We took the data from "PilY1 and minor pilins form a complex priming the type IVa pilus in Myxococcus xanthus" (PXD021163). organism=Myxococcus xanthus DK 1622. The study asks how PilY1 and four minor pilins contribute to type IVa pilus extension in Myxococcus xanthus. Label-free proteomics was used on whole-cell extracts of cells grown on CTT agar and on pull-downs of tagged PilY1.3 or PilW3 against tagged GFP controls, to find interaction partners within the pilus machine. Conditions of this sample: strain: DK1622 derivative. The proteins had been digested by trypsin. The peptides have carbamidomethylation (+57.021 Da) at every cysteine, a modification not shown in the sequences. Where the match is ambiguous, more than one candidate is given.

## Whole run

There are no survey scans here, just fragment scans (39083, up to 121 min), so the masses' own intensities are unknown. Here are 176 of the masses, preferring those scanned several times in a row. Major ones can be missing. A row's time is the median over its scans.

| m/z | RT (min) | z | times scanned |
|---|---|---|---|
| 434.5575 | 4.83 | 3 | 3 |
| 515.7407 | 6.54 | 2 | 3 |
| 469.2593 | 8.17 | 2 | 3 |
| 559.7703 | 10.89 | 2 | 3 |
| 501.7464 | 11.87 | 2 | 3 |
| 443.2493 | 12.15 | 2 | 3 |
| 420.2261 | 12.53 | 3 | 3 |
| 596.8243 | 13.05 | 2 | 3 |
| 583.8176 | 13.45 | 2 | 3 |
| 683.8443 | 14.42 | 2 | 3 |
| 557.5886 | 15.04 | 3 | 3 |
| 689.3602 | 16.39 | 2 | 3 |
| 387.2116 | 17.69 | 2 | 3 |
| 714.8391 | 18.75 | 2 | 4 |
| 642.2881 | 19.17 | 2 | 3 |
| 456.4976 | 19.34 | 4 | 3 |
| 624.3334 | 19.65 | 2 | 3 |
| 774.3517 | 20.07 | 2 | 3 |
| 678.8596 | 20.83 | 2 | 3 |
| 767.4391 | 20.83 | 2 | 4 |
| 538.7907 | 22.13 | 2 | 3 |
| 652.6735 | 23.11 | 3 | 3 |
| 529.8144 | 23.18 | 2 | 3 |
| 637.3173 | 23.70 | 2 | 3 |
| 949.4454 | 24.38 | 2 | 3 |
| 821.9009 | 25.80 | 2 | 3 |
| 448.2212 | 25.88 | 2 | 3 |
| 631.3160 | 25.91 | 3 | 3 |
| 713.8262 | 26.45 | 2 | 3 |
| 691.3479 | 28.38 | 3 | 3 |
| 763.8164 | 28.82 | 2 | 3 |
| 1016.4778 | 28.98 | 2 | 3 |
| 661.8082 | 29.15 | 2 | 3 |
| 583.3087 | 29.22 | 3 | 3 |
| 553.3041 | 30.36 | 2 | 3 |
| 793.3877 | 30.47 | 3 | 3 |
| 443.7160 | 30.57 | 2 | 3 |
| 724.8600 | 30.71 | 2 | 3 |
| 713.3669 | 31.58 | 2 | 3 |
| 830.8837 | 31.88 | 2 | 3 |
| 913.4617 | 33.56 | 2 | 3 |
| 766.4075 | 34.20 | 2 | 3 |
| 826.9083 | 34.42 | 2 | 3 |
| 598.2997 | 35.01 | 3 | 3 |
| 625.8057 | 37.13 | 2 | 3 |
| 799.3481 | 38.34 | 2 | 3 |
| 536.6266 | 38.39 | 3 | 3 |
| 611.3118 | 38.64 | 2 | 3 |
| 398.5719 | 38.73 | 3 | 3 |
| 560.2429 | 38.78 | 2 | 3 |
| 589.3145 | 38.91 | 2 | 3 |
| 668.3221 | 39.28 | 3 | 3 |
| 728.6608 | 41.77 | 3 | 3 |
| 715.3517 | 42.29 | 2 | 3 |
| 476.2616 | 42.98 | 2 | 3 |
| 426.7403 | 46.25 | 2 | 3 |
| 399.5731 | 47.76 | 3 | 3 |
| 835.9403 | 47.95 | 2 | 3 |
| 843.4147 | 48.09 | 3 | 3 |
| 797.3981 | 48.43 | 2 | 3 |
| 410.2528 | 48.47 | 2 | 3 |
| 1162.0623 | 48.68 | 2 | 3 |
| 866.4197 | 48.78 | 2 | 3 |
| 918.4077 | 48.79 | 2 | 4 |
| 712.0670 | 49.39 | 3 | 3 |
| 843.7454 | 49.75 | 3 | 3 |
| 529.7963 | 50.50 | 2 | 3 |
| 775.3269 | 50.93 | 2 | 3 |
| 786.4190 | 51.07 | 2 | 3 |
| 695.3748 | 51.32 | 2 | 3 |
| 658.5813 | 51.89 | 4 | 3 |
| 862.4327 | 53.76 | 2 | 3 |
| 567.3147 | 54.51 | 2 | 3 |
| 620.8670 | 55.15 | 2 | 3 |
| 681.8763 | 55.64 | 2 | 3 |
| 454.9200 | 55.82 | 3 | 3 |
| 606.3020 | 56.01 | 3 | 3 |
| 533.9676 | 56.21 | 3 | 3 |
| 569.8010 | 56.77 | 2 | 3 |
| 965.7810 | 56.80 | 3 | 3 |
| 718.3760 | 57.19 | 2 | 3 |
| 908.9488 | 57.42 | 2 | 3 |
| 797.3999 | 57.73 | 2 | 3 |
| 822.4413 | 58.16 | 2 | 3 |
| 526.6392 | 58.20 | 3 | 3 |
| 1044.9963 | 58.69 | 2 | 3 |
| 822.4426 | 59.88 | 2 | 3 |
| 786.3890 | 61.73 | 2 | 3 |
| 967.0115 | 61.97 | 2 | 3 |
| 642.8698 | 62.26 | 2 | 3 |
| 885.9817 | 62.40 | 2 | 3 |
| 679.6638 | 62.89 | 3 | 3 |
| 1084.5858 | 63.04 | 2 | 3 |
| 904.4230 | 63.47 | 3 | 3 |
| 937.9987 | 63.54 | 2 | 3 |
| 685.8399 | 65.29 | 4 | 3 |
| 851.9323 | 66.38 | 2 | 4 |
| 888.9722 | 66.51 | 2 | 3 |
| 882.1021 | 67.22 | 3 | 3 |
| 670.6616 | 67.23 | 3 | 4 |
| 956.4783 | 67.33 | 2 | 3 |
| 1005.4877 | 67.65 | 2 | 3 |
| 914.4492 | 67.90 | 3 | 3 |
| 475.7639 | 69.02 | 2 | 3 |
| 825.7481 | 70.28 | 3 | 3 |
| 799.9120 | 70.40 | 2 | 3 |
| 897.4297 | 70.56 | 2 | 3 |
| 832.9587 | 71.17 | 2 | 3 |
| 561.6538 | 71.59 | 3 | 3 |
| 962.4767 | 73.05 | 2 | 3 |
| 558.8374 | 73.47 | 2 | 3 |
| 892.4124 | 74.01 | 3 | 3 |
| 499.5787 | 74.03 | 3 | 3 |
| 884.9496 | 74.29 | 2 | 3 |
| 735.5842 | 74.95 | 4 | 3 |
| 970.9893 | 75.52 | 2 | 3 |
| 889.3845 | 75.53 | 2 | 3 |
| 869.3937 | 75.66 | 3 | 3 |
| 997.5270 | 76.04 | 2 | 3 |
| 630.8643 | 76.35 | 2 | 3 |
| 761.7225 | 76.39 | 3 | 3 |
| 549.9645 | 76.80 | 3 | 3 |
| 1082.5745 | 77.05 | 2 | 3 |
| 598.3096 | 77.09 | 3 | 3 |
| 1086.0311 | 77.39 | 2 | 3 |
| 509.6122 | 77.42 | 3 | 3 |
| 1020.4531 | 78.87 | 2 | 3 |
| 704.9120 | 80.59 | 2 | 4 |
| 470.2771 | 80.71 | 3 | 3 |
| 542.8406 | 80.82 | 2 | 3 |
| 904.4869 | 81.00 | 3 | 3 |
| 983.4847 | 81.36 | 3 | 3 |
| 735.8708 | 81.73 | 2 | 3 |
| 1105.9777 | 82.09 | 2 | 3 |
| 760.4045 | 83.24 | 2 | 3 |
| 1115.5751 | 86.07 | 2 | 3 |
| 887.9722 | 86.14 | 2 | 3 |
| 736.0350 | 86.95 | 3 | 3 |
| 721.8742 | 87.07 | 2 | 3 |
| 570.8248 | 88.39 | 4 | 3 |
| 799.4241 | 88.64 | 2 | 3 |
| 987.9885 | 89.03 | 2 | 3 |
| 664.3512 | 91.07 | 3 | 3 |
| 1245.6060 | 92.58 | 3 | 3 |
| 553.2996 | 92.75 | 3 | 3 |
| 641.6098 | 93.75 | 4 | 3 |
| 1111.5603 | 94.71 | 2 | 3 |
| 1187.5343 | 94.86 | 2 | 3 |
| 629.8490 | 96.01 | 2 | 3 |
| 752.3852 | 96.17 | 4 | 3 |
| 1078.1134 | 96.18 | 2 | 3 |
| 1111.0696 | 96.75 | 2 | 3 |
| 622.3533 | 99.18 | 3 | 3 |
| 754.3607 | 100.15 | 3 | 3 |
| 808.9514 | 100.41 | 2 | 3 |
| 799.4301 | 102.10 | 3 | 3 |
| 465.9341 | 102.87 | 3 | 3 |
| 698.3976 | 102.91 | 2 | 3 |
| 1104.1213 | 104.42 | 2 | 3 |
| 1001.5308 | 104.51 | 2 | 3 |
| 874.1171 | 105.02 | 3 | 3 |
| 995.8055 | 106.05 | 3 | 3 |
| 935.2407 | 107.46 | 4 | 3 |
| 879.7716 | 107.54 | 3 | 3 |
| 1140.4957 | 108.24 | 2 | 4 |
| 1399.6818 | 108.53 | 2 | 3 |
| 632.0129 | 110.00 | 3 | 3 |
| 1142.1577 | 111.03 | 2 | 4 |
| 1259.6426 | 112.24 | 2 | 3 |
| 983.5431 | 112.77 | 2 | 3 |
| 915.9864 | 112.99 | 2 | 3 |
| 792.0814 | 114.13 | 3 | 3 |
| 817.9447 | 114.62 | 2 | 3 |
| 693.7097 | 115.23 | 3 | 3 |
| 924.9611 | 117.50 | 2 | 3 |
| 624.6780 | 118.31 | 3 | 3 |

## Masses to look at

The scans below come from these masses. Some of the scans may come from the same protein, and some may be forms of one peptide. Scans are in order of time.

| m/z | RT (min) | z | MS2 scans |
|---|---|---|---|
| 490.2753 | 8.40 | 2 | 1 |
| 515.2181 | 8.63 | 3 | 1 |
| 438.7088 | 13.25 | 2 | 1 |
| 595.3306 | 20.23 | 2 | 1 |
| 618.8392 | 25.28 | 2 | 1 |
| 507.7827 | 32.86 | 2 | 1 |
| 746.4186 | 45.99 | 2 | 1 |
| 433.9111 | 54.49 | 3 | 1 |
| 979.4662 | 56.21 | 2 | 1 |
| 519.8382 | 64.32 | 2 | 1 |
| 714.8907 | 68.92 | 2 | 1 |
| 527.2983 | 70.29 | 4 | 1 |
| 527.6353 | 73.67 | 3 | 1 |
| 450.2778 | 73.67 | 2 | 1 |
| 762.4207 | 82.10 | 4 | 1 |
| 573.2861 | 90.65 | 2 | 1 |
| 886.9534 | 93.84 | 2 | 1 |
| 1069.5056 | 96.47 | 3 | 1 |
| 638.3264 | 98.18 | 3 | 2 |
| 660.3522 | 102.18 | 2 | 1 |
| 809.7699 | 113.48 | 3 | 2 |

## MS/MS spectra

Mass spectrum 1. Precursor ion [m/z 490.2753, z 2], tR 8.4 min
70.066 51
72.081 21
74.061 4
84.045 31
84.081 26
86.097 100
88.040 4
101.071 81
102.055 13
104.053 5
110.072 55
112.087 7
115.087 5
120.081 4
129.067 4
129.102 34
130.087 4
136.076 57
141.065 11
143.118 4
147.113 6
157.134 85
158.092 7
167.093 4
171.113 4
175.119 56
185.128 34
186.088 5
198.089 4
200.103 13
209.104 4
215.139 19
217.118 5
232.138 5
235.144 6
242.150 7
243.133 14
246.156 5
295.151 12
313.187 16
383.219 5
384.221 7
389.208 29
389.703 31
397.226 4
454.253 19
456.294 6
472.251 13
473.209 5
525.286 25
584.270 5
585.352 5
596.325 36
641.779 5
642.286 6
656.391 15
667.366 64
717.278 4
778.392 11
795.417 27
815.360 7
Matches:
* ALQAAAAHAR	confident
Protein: Non-ribosomal peptide synthetase (MXAN_1291, Q1DCS5)
Peak identities:
  175.12 y1
  246.16 y2
  383.22 y3
  454.25 y4
  525.29 y5
  596.33 y6
  667.37 y7
  795.42 y8
  185.13 b2
  313.19 b3
  384.22 b4
  158.09 y1-17
  778.39 y8-17
  389.70 y8-17(2+)
  157.13 a2
  200.10 int(QA)
  209.10 int(AH)
  242.15 int(LQ)
  84.05 imm Q-17
  86.10 imm L/I
  101.07 imm Q
  110.07 imm H
  112.09 imm R-17

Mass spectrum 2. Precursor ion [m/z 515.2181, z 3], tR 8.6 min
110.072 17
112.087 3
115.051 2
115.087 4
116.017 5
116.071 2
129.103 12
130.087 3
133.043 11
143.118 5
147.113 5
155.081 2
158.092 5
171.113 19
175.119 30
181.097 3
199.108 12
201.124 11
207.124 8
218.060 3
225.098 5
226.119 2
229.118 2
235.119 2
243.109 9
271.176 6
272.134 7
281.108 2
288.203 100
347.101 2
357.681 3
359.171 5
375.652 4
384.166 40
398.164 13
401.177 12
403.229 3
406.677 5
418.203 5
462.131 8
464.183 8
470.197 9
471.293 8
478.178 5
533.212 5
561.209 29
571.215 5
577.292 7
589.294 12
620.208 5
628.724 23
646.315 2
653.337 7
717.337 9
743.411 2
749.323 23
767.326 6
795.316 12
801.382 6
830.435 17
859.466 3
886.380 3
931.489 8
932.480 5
Matches:
* RDECPHCGEDIR	confident
Protein: Uncharacterized protein (MXAN_2971, Q1D843)
Peak identities:
  175.12 y1
  288.20 y2
  403.23 y3
  589.29 y5
  749.32 y6
  886.38 y7
  272.13 b2
  401.18 b3
  561.21 b4
  281.11 b4(2+)
  795.32 b6
  398.16 b6(2+)
  478.18 b7(2+)
  571.22 b9(2+)
  628.72 b10(2+)
  158.09 y1-17
  271.18 y2-17
  620.21 b10-17(2+)
  533.21 a4
  767.33 a6
  201.12 int(DI-28)
  207.12 int(PH-28)
  218.06 int(CG)
  229.12 int(DI)
  235.12 int(PH)
  347.10 int(CGE)
  462.13 int(CGED)
  110.07 imm H
  112.09 imm R-17
  133.04 imm C(cam)

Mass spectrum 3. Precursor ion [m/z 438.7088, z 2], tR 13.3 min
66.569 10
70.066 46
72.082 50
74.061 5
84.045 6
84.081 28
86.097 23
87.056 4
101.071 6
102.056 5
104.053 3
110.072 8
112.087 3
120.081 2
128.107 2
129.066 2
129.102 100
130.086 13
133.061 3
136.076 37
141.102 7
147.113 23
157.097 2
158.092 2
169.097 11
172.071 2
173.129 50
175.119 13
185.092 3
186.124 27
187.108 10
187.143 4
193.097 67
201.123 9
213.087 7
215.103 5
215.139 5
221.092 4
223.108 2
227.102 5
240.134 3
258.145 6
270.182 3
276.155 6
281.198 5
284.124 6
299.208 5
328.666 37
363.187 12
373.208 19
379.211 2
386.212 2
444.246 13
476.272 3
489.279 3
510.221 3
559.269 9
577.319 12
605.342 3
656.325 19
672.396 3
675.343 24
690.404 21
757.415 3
Matches:
* GYPDAPEK	confident
Protein: Phosphoribosylamine--glycine ligase (purD, Q1D896)
Peak identities:
  147.11 y1
  276.16 y2
  373.21 y3
  444.25 y4
  559.27 y5
  656.33 y6
  328.67 y6(2+)
  221.09 b2
  129.10 y1-18
  130.09 y1-17
  258.15 y2-18
  193.10 a2
  284.12 int(PDA)
  510.22 int(PDAPE)
  70.07 imm P
  84.05 imm E-18
  84.08 imm K-17
  102.06 imm E
  136.08 imm Y
Further peaks fit a co-eluting peptide: GKLTLSEK, 2+, precursor 438.26. Ions: b2 186.12, b3 299.21, y3 363.19, y4 476.27, y5 577.32, y6 690.40

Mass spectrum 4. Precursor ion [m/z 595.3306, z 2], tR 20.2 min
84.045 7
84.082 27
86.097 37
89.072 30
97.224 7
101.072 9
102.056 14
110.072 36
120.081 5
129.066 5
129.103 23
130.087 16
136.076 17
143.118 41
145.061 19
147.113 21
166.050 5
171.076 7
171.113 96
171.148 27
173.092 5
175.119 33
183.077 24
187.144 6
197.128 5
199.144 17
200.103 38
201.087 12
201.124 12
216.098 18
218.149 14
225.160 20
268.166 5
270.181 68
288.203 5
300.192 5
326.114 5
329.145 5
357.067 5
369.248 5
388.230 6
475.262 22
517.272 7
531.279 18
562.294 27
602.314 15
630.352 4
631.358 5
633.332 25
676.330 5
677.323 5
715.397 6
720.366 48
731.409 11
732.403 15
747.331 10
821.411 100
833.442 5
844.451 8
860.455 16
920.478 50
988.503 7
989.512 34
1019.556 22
Matches:
* AVVVTSASGAATR	confident
Protein: Conserved domain protein (MXAN_4156, Q1D4U2)
Peak identities:
  175.12 y1
  475.26 y5
  562.29 y6
  633.33 y7
  720.37 y8
  821.41 y9
  920.48 y10
  1019.56 y11
  171.11 b2
  270.18 b3
  369.25 b4
  715.40 b8
  143.12 a2
  101.07 int(GA-28)
  129.07 int(GA)
  145.06 int(SG)
  171.15 int(VV-28)
  173.09 int(AT)
  199.14 int(VV)
  201.12 int(VT)
  216.10 int(ASG)
  300.19 int(VVT)
Further peaks fit a co-eluting peptide: AQEQTLENVR, 2+, precursor 594.31. Ions: b2 200.10, b3 329.15, y3 388.23, y4 517.27, y5 630.35, y6 731.41, y8 988.50

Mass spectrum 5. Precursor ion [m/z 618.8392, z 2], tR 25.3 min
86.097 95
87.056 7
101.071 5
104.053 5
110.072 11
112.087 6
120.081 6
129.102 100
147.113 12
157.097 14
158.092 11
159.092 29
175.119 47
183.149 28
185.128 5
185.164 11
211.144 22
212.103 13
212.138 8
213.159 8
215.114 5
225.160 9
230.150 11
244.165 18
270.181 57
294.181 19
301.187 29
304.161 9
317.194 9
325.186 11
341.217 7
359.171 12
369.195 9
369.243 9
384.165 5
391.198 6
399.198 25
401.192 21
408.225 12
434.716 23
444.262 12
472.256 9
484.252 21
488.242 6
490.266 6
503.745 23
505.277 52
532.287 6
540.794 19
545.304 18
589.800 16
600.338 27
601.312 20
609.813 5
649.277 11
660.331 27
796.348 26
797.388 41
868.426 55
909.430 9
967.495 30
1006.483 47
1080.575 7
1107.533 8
Matches:
* GVIVAHDVEAAR	confident
Protein: Phosphoribosylamine--glycine ligase (purD, Q1D896)
Peak identities:
  175.12 y1
  317.19 y3
  545.30 y5
  660.33 y6
  797.39 y7
  399.20 y7(2+)
  868.43 y8
  434.72 y8(2+)
  967.50 y9
  484.25 y9(2+)
  1080.58 y10
  540.79 y10(2+)
  157.10 b2
  270.18 b3
  158.09 y1-17
  129.10 a2
  185.16 int(VI-28)
  213.16 int(VI)
  86.10 imm L/I
  110.07 imm H
  112.09 imm R-17

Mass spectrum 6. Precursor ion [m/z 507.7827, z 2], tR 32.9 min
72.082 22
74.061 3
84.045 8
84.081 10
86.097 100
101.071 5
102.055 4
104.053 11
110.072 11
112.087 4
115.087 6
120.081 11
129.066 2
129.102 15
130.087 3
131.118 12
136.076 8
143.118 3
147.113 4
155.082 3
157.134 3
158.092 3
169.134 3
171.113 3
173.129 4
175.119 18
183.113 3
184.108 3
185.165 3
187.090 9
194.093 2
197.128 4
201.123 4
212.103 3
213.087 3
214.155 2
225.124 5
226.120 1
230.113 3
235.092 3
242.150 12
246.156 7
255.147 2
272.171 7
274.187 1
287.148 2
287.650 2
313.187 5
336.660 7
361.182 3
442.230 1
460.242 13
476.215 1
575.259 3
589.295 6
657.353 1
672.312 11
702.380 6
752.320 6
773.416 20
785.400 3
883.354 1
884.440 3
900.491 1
Matches:
* LQALEGVER	confident
Protein: Non-ribosomal peptide synthetase (MXAN_1291, Q1DCS5)
Peak identities:
  175.12 y1
  589.30 y5
  702.38 y6
  773.42 y7
  242.15 b2
  313.19 b3
  158.09 y1-17
  884.44 y8-17
  225.12 b2-17
  214.16 a2
  442.23 int(QALE)
  72.08 imm V
  84.05 imm E-18
  86.10 imm L/I
  101.07 imm Q
  102.06 imm E
  112.09 imm R-17

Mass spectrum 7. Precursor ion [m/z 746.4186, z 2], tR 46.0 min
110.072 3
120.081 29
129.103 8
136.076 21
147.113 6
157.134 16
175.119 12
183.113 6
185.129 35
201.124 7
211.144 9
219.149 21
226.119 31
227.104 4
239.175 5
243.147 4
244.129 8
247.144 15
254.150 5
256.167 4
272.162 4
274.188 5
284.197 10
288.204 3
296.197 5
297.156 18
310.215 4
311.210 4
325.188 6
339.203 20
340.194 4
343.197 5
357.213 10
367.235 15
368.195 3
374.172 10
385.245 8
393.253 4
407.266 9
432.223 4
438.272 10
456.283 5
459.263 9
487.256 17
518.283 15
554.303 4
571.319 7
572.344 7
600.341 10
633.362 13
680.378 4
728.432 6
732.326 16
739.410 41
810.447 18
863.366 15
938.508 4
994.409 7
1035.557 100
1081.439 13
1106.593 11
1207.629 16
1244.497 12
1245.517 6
Matches:
* ALVTAPQAPAPEVAR at M+1	confident
Protein: Non-ribosomal peptide synthetase (MXAN_1291, Q1DCS5)
Peak identities:
  175.12 y1
  571.32 y5
  739.41 y7
  810.45 y8
  938.51 y9
  1035.56 y10
  518.28 y10(2+)
  1106.59 y11
  185.13 b2
  284.20 b3
  385.25 b4
  456.28 b5
  367.24 b4-18
  438.27 b5-18
  157.13 a2
  183.11 int(VT-18)
  201.12 int(VT)
  226.12 int(PQ)
  227.10 int(PE)
  254.15 int(VTA-18)
  272.16 int(VTA)
  297.16 int(APQ)
  368.20 int(APQA)

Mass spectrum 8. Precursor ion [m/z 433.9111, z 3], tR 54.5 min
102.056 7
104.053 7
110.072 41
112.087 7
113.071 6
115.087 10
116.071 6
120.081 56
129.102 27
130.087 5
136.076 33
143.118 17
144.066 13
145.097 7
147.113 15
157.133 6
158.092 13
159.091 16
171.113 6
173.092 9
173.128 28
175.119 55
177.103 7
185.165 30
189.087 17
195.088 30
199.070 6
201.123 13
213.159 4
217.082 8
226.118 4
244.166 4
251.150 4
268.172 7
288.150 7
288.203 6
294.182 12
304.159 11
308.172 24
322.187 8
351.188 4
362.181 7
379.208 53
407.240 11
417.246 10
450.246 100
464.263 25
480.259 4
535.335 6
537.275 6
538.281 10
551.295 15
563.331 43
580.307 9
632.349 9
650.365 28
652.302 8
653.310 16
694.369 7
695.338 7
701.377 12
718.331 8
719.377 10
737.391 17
Matches:
* GHLVGVSSLAGFR	confident
Protein: Uncharacterized oxidoreductase MXAN_5909 (MXAN_5909, P25970)
Peak identities:
  175.12 y1
  322.19 y2
  379.21 y3
  450.25 y4
  195.09 b2
  308.17 b3
  407.24 b4
  464.26 b5
  563.33 b6
  650.37 b7
  737.39 b8
  158.09 y1-17
  362.18 y3-17
  632.35 b7-18
  719.38 b8-18
  535.34 a6
  173.13 int(SL-28)
  185.17 int(LV-28)
  201.12 int(SL)
  213.16 int(LV)
  251.15 int(HL)
  110.07 imm H
  112.09 imm R-17
  120.08 imm F

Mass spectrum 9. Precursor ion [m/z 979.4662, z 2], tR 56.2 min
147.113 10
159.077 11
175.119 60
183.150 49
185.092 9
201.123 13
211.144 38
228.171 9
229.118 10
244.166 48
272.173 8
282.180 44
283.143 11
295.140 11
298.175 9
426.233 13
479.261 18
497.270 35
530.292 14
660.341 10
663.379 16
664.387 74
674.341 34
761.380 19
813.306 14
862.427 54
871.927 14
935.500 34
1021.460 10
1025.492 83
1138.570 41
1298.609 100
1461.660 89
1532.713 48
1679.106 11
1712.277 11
Matches:
* GASPLAYCIYTSGSTGQPK	confident
Protein: Non-ribosomal peptide synthetase (MXAN_1291, Q1DCS5)
Peak identities:
  147.11 y1
  244.17 y2
  530.29 y5
  674.34 y7
  761.38 y8
  862.43 y9
  1025.49 y10
  1138.57 y11
  1298.61 y12
  1461.66 y13
  1532.71 y14
  871.93 y16(2+)
  426.23 b5
  497.27 b6
  660.34 b7
  295.14 b4-18
  479.26 b6-18
  159.08 int(AS)
  183.15 int(PL-28)
  185.09 int(SP)
  211.14 int(PL)
  282.18 int(PLA)
  298.18 int(SPL)

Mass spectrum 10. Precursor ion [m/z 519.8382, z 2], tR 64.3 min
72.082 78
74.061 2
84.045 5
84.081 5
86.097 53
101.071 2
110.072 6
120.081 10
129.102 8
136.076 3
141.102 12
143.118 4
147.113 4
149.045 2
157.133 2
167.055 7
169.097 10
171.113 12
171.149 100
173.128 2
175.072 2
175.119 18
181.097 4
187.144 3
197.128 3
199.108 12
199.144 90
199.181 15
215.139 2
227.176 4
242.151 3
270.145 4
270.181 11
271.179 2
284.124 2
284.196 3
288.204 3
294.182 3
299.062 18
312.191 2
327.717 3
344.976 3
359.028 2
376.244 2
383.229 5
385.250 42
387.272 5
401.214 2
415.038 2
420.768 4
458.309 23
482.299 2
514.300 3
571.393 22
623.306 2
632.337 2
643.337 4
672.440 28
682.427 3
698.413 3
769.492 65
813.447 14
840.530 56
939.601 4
Matches:
* VVAPTLAVLR	confident
Protein: Phosphoribosylamine--glycine ligase (purD, Q1D896)
Peak identities:
  175.12 y1
  288.20 y2
  387.27 y3
  458.31 y4
  571.39 y5
  672.44 y6
  769.49 y7
  385.25 y7(2+)
  840.53 y8
  420.77 y8(2+)
  939.60 y9
  199.14 b2
  270.18 b3
  271.18 y2-17
  327.72 y6-18(2+)
  376.24 y7-18(2+)
  171.15 a2
  141.10 int(AP-28)
  143.12 int(VA-28)
  169.10 int(AP)
  171.11 int(VA)
  181.10 int(PT-18)
  187.14 int(TL-28)
  197.13 int(TL-18)
  199.11 int(PT)
  215.14 int(TL)
  270.15 int(APT)
  294.18 int(PTL-18)
  312.19 int(PTL)
  383.23 int(APTL)
  482.30 int(PTLAV)
  72.08 imm V
  74.06 imm T
  86.10 imm L/I
Further peaks fit a co-eluting peptide: LIGLEIPER, 2+, precursor 520.31. Ions: b2 227.18, b3 284.20, y3 401.21, y4 514.30, y5 643.34, y7 813.45

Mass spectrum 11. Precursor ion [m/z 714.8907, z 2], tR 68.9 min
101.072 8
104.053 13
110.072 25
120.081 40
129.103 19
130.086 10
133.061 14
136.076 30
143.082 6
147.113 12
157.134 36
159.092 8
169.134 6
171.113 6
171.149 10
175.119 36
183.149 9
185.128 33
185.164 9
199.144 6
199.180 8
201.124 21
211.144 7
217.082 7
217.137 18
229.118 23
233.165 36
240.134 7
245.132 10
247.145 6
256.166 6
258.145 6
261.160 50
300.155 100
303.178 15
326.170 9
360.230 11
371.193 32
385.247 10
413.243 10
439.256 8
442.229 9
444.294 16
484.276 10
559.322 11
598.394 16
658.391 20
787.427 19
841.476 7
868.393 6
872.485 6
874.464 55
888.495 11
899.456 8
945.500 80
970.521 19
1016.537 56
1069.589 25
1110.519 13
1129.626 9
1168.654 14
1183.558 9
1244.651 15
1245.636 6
Matches:
* ALDLAASEVDAVVR	confident
Protein: Non-ribosomal peptide synthetase (MXAN_1291, Q1DCS5)
Peak identities:
  175.12 y1
  444.29 y4
  559.32 y5
  658.39 y6
  787.43 y7
  874.46 y8
  945.50 y9
  1016.54 y10
  1129.63 y11
  1244.65 y12
  185.13 b2
  300.16 b3
  413.24 b4
  484.28 b5
  157.13 a2
  385.25 a4
  143.08 int(AA)
  171.11 int(AV)
  171.15 int(VV-28)
  199.14 int(VV)
  201.12 int(LD-28)
  217.08 int(SE)
  229.12 int(LD)
  256.17 int(LAA)
  371.19 int(DLAA)
Further peaks fit a co-eluting peptide: IFVVEDQPQLLK, 2+, precursor 714.91. Ions: y1 147.11, b2 261.16, b3 360.23, y5 598.39, y7 841.48, y8 970.52, y9 1069.59, y10 1168.65

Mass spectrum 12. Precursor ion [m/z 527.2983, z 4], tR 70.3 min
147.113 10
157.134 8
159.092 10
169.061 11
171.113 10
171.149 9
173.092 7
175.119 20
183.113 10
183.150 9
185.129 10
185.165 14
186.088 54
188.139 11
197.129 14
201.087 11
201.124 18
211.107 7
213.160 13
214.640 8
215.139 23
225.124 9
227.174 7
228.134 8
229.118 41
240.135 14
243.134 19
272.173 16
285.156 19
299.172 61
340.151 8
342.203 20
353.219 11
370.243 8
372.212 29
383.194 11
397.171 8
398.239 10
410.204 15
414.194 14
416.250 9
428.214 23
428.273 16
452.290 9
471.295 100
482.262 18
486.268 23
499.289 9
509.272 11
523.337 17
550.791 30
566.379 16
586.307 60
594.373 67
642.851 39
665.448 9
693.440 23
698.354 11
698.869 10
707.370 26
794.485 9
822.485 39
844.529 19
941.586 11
Matches:
* VRPVAAVELAELDLSDRPR	confident
Protein: Non-ribosomal peptide synthetase (MXAN_1291, Q1DCS5)
Peak identities:
  175.12 y1
  272.17 y2
  428.27 y3
  214.64 y3(2+)
  372.21 y6(2+)
  486.27 y8(2+)
  550.79 y9(2+)
  586.31 y10(2+)
  642.85 y11(2+)
  707.37 y12(2+)
  523.34 b5
  594.37 b6
  693.44 b7
  822.49 b8
  566.38 a6
  665.45 a7
  794.49 a8
  342.20 int(VEL)

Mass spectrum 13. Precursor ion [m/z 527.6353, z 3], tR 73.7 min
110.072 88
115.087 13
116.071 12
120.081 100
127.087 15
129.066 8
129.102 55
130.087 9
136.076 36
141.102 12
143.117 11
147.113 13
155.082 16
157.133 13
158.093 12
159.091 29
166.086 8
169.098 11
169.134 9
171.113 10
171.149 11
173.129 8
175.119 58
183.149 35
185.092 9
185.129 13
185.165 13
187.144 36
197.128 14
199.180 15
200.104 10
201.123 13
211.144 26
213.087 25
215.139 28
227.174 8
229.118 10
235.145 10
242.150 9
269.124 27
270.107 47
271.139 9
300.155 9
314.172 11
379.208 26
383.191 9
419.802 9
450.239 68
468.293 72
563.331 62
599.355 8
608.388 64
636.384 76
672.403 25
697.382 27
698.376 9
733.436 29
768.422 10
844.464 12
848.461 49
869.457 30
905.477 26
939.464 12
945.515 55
Matches:
* RLPTPAPDGLLAGFR	confident
Protein: Non-ribosomal peptide synthetase (MXAN_1291, Q1DCS5)
Peak identities:
  175.12 y1
  379.21 y3
  563.33 y5
  945.52 y9
  468.29 b4
  636.38 b6
  733.44 b7
  848.46 b8
  905.48 b9
  158.09 y1-17
  127.09 b2-17(2+)
  608.39 a6
  129.07 int(AG)
  141.10 int(PA-28)
  143.12 int(GL-28)
  157.13 int(LA-28)
  169.10 int(PA)
  171.11 int(GL)
  183.15 int(LP-28)
  185.09 int(PD-28)
  185.13 int(LA)
  199.18 int(LL-28)
  211.14 int(LP)
  213.09 int(PD)
  227.17 int(LL)
  242.15 int(LAG)
  270.11 int(PDG)
  383.19 int(PDGL)
  120.08 imm F

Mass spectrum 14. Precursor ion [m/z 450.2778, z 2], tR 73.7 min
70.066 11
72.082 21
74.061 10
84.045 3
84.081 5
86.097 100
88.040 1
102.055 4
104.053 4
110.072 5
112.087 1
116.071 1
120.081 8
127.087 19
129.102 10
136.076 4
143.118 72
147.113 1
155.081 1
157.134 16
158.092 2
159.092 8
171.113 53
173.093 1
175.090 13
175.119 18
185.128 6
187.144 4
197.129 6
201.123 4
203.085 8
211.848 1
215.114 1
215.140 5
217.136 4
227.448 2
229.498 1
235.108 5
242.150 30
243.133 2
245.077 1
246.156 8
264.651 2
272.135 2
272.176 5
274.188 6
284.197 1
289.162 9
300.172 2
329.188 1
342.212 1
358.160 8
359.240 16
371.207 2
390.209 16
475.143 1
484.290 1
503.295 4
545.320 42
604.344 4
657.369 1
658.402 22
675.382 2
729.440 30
Matches:
* GLALWLAR	confident
Protein: Uncharacterized oxidoreductase MXAN_5909 (MXAN_5909, P25970)
Peak identities:
  175.12 y1
  246.16 y2
  359.24 y3
  545.32 y4
  658.40 y5
  729.44 y6
  171.11 b2
  242.15 b3
  158.09 y1-17
  342.21 y3-17
  264.65 y4-17(2+)
  143.12 a2
  157.13 int(LA-28)
  185.13 int(LA)
  272.18 int(LW-28)
  300.17 int(LW)
  371.21 int(ALW)
  484.29 int(LALW)
  86.10 imm L/I
  112.09 imm R-17
  159.09 imm W
Further peaks fit a co-eluting peptide: AMLEDIATLTGGR, 3+, precursor 449.90. Ions: b2 203.09, y3 289.16, y4 390.21, y5 503.30, y6 604.34, y7 675.38

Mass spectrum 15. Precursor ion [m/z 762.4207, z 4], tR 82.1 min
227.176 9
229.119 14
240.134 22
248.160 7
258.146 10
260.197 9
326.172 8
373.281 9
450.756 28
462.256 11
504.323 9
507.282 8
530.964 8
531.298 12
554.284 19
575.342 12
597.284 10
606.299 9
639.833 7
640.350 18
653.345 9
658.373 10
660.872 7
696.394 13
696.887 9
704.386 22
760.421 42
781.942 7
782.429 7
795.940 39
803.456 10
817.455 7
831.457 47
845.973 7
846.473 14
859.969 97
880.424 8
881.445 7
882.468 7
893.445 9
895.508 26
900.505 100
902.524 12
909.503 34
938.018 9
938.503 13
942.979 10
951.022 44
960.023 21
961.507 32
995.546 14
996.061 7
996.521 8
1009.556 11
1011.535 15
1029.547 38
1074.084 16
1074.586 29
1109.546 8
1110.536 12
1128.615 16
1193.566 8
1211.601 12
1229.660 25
Matches:
* RLPQLQALRDEAQAAGVTVEPVELDVTK	confident
Protein: Uncharacterized oxidoreductase MXAN_5909 (MXAN_5909, P25970)
Peak identities:
  248.16 y2
  462.26 y4
  575.34 y5
  704.39 y6
  803.46 y7
  900.51 y8
  450.76 y8(2+)
  1029.55 y9
  1128.62 y10
  1229.66 y11
  660.87 b11(2+)
  696.39 b12(2+)
  760.42 b13(2+)
  507.28 b13(3+)
  795.94 b14(2+)
  530.96 b14(3+)
  831.46 b15(2+)
  859.97 b16(2+)
  909.50 b17(2+)
  960.02 b18(2+)
  640.35 b18(3+)
  1009.56 b19(2+)
  1074.08 b20(2+)
  1011.54 y9-18
  951.02 b18-18(2+)
  229.12 int(VE)
  240.13 int(GVT-18)
  258.15 int(GVT)
  326.17 int(VEP)
  554.28 int(PVELD)
  531.30 b14(3+)+i
  1074.59 b20(2+)+i

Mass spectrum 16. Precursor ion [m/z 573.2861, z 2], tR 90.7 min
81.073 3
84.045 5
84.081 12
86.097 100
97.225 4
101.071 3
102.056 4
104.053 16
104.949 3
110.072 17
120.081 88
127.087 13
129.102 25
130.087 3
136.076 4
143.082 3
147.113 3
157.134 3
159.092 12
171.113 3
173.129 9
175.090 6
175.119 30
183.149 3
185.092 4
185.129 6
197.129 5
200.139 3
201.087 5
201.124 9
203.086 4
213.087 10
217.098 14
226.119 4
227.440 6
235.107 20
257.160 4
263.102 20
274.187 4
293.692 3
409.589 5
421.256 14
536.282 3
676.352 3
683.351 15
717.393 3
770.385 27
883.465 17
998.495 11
Matches:
* FDLSFDFVR	confident
Protein: Non-ribosomal peptide synthetase (MXAN_1291, Q1DCS5)
Peak identities:
  175.12 y1
  274.19 y2
  421.26 y3
  536.28 y4
  683.35 y5
  770.39 y6
  883.47 y7
  998.50 y8
  263.10 b2
  257.16 y2-17
  235.11 a2
  173.13 int(LS-28)
  201.12 int(LS)
  86.10 imm L/I
  120.08 imm F

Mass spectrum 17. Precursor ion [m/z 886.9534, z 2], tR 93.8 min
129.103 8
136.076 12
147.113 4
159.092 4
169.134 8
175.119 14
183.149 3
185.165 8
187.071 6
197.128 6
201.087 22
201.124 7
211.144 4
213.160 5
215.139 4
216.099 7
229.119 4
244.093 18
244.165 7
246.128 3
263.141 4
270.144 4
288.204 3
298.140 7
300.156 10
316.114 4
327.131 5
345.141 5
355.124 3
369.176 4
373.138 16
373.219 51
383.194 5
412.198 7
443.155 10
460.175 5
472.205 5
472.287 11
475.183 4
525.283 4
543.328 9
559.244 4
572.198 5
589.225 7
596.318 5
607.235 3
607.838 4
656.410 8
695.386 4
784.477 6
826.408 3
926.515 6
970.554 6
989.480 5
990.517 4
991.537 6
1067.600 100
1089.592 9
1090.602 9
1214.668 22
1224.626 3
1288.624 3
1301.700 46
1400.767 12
Matches:
* GDAEVSFPWQLAVPTR	confident
Protein: Uncharacterized oxidoreductase MXAN_5909 (MXAN_5909, P25970)
Peak identities:
  175.12 y1
  373.22 y3
  472.29 y4
  543.33 y5
  656.41 y6
  784.48 y7
  970.55 y8
  1067.60 y9
  1214.67 y10
  607.84 y10(2+)
  1301.70 y11
  1400.77 y12
  244.09 b3
  373.14 b4
  472.21 b5
  355.12 b4-18
  216.10 a3
  345.14 a4
  169.13 int(VP-28)
  187.07 int(DA)
  197.13 int(VP)
  201.09 int(AE)
  201.12 int(EV-28)
  229.12 int(EV)
  300.16 int(AEV)
  316.11 int(DAE)
  412.20 int(PWQ)
  525.28 int(PWQL)
  596.32 int(PWQLA)
  695.39 int(PWQLAV)
  159.09 imm W

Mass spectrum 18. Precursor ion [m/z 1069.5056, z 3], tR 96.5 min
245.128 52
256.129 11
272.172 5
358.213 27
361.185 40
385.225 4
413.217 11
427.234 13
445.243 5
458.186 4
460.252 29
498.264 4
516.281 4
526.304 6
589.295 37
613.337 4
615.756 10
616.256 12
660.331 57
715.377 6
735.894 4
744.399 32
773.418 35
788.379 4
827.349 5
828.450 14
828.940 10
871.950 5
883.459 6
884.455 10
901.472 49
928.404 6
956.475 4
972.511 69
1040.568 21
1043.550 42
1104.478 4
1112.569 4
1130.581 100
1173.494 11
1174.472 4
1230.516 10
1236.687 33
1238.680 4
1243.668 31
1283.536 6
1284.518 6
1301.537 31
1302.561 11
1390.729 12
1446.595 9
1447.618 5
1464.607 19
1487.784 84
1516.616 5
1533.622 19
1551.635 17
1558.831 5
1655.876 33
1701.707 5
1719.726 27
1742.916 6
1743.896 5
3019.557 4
Matches:
* VGEGDTGPNTGGMGAYSPAPFLSAAQLAEVGER	confident
Protein: Phosphoribosylamine--glycine ligase (purD, Q1D896)
Peak identities:
  361.19 y3
  460.25 y4
  589.30 y5
  660.33 y6
  773.42 y7
  901.47 y8
  972.51 y9
  1043.55 y10
  1130.58 y11
  1243.67 y12
  1390.73 y13
  1487.78 y14
  744.40 y14(2+)
  1558.83 y15
  1655.88 y16
  828.45 y16(2+)
  1742.92 y17
  871.95 y17(2+)
  458.19 b5
  616.26 b7
  827.35 b9
  928.40 b10
  1173.49 b13
  1230.52 b14
  1301.54 b15
  1464.61 b16
  1551.64 b17
  1719.73 b19
  883.46 y8-18
  884.46 y8-17
  1112.57 y11-18
  613.34 y12-18(2+)
  735.89 y14-17(2+)
  1283.54 b15-18
  1284.52 b15-17
  1446.60 b16-18
  1533.62 b17-18
  1701.71 b19-18
  245.13 int(PF)
  256.13 int(TGP)
  358.21 int(PFL)
  413.22 int(PAPF)
  445.24 int(PFLS)
  516.28 int(PFLSA)
  526.30 int(PAPFL)

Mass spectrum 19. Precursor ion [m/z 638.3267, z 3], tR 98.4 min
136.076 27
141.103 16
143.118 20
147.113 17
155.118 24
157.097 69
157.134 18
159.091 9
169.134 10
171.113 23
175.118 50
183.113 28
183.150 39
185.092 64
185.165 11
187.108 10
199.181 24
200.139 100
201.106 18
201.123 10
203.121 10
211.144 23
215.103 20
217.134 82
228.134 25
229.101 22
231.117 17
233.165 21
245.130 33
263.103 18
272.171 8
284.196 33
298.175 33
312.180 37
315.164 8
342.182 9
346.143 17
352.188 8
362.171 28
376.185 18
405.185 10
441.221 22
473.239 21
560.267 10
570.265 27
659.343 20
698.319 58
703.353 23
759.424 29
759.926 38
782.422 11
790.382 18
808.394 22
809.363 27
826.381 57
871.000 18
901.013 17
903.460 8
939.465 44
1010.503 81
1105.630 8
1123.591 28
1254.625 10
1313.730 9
Matches:
* SPLFDVMIALQQEEHR	confident
Protein: Non-ribosomal peptide synthetase (MXAN_1291, Q1DCS5)
Peak identities:
  175.12 y1
  312.18 y2
  441.22 y3
  570.27 y4
  698.32 y5
  826.38 y6
  939.47 y7
  1010.50 y8
  1123.59 y9
  1254.63 y10
  808.39 y13(2+)
  185.09 b2
  298.18 b3
  560.27 b5
  659.34 b6
  790.38 b7
  903.46 b8
  809.36 y6-17
  405.19 y6-17(2+)
  157.10 a2
  183.15 int(PL-28)
  187.11 int(DV-28)
  203.12 int(VM-28)
  211.14 int(PL)
  215.10 int(DV)
  231.12 int(VM)
  263.10 int(FD)
  346.14 int(DVM)
  362.17 int(FDV)
  376.19 int(LFD)
  473.24 int(PLFD)
  703.35 int(PLFDVM)

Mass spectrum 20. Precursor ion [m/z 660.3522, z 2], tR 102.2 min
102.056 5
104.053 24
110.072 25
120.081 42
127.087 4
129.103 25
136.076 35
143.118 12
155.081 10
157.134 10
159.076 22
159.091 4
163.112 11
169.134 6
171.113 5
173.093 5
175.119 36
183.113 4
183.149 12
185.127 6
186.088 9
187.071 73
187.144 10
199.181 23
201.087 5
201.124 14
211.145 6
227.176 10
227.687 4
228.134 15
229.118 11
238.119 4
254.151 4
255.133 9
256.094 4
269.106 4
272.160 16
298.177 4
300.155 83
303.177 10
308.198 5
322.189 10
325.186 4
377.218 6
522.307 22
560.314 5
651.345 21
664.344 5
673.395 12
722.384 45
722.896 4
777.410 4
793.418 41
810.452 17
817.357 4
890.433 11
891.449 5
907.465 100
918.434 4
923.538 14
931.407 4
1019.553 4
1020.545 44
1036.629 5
Matches:
* DALLNAAESLFR	confident
Protein: Uncharacterized protein (MXAN_2971, Q1D843)
Peak identities:
  175.12 y1
  322.19 y2
  522.31 y4
  651.35 y5
  722.38 y6
  793.42 y7
  907.47 y8
  1020.55 y9
  187.07 b2
  300.16 b3
  890.43 y8-17
  159.08 a2
  272.16 a3
  157.13 int(AL-28)
  173.09 int(AE-28)
  183.11 int(SL-18)
  185.13 int(AL)
  186.09 int(NA)
  199.18 int(LL-28)
  201.09 int(AE)
  201.12 int(SL)
  227.18 int(LL)
  228.13 int(LN)
  102.06 imm E
  120.08 imm F

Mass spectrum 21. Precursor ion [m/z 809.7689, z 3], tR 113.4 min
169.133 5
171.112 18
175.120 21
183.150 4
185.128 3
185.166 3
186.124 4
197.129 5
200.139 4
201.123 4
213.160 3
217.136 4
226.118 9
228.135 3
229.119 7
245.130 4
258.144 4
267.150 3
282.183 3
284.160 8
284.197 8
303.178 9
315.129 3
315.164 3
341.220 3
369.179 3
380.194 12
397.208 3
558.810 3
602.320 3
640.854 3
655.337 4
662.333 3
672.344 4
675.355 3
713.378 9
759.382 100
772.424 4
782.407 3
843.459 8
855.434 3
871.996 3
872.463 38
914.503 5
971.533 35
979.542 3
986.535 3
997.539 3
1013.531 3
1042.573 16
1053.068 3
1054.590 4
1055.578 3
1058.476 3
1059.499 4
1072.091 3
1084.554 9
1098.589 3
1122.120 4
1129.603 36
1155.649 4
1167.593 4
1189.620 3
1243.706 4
Matches:
* GIIDTNVTGAAATLSAVLPQMVER	confident
Protein: Uncharacterized oxidoreductase MXAN_5909 (MXAN_5909, P25970)
Peak identities:
  175.12 y1
  662.33 y5
  759.38 y6
  380.19 y6(2+)
  872.46 y7
  971.53 y8
  1042.57 y9
  1129.60 y10
  171.11 b2
  284.20 b3
  713.38 b7
  1013.53 b11
  1084.55 b12
  855.43 y7-17
  1167.59 b13-18
  185.17 int(VL-28)
  201.12 int(VT)
  213.16 int(VL)
  226.12 int(PQ)
  229.12 int(ID)
  258.14 int(VTG)
  315.16 int(TNV)

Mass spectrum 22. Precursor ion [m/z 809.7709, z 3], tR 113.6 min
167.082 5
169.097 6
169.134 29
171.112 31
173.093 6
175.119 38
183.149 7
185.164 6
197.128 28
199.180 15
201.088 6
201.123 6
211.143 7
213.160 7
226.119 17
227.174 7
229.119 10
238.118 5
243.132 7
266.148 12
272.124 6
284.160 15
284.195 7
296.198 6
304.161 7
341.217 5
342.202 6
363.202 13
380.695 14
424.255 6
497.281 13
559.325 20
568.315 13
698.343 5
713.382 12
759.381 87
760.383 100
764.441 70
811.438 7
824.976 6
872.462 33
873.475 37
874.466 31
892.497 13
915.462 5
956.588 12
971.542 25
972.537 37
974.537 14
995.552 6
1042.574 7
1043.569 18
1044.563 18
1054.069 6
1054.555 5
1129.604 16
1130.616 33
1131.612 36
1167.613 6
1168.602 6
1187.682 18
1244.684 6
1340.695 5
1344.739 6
Same precursor as scan 21 and at about the same time. Recurring here: scan 21's b3, b7, y1, y6, y7, y8, y9 and y10.
Matches:
* GIIDTNVTGAAATLSAVLPQMVER	fairly confident
Protein: Uncharacterized oxidoreductase MXAN_5909 (MXAN_5909, P25970)
Peak identities:
  175.12 y1
  304.16 y2
  759.38 y6
  872.46 y7
  971.54 y8
  1042.57 y9
  1129.60 y10
  171.11 b2
  284.20 b3
  713.38 b7
  342.20 int(IID)

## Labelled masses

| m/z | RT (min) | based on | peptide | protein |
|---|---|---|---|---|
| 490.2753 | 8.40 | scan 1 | ALQAAAAHAR | Non-ribosomal peptide synthetase (Q1DCS5) |
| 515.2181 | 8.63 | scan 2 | RDECPHCGEDIR | Uncharacterized protein (Q1D843) |
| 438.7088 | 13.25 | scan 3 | GYPDAPEK | purD |
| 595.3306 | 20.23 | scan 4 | AVVVTSASGAATR | Conserved domain protein (Q1D4U2) |
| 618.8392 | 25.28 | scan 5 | GVIVAHDVEAAR | purD |
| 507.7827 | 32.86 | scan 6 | LQALEGVER | Non-ribosomal peptide synthetase (Q1DCS5) |
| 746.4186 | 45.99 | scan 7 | ALVTAPQAPAPEVAR at M+1 | Non-ribosomal peptide synthetase (Q1DCS5) |
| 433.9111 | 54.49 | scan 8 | GHLVGVSSLAGFR | MXAN_5909 |
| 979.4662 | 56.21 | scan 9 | GASPLAYCIYTSGSTGQPK | Non-ribosomal peptide synthetase (Q1DCS5) |
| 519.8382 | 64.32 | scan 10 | VVAPTLAVLR | purD |
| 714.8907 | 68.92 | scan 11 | ALDLAASEVDAVVR | Non-ribosomal peptide synthetase (Q1DCS5) |
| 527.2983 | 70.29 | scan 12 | VRPVAAVELAELDLSDRPR | Non-ribosomal peptide synthetase (Q1DCS5) |
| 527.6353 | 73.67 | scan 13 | RLPTPAPDGLLAGFR | Non-ribosomal peptide synthetase (Q1DCS5) |
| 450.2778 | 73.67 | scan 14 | GLALWLAR | MXAN_5909 |
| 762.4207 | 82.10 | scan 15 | RLPQLQALRDEAQAAGVTVEPVELDVTK | MXAN_5909 |
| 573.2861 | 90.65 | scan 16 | FDLSFDFVR | Non-ribosomal peptide synthetase (Q1DCS5) |
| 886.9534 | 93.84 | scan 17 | GDAEVSFPWQLAVPTR | MXAN_5909 |
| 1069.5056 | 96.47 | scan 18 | VGEGDTGPNTGGMGAYSPAPFLSAAQLAEVGER | purD |
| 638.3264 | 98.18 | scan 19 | SPLFDVMIALQQEEHR | Non-ribosomal peptide synthetase (Q1DCS5) |
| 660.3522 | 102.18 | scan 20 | DALLNAAESLFR | Uncharacterized protein (Q1D843) |
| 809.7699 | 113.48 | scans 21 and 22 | GIIDTNVTGAAATLSAVLPQMVER | MXAN_5909 |

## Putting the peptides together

- Scans 1, 6, 7, 9, 11, 12, 13, 16 and 19: 9 peptides of Non-ribosomal peptide synthetase (MXAN_1291, Q1DCS5). These scans cover residues 439-447, 595-609, 952-967, 988-996, 1061-1075, 1211-1229, 1567-1576, 1665-1678 and 1761-1779 of its 2108 residues.
- Scans 2 and 20: 2 peptides of Uncharacterized protein (MXAN_2971, Q1D843). These scans cover residues 21-32 and 82-93 of its 95 residues.
- Scans 3, 5, 10 and 18: 4 peptides of Phosphoribosylamine--glycine ligase (purD, Q1D896). These scans cover residues 153-164, 214-256 and 335-342 of its 421 residues.
- Scans 8, 14, 15, 17, 21 and 22: 5 peptides of Uncharacterized oxidoreductase MXAN_5909 (MXAN_5909, P25970). These scans cover residues 21-28, 39-66, 109-132, 135-147 and 220-235 of its 253 residues.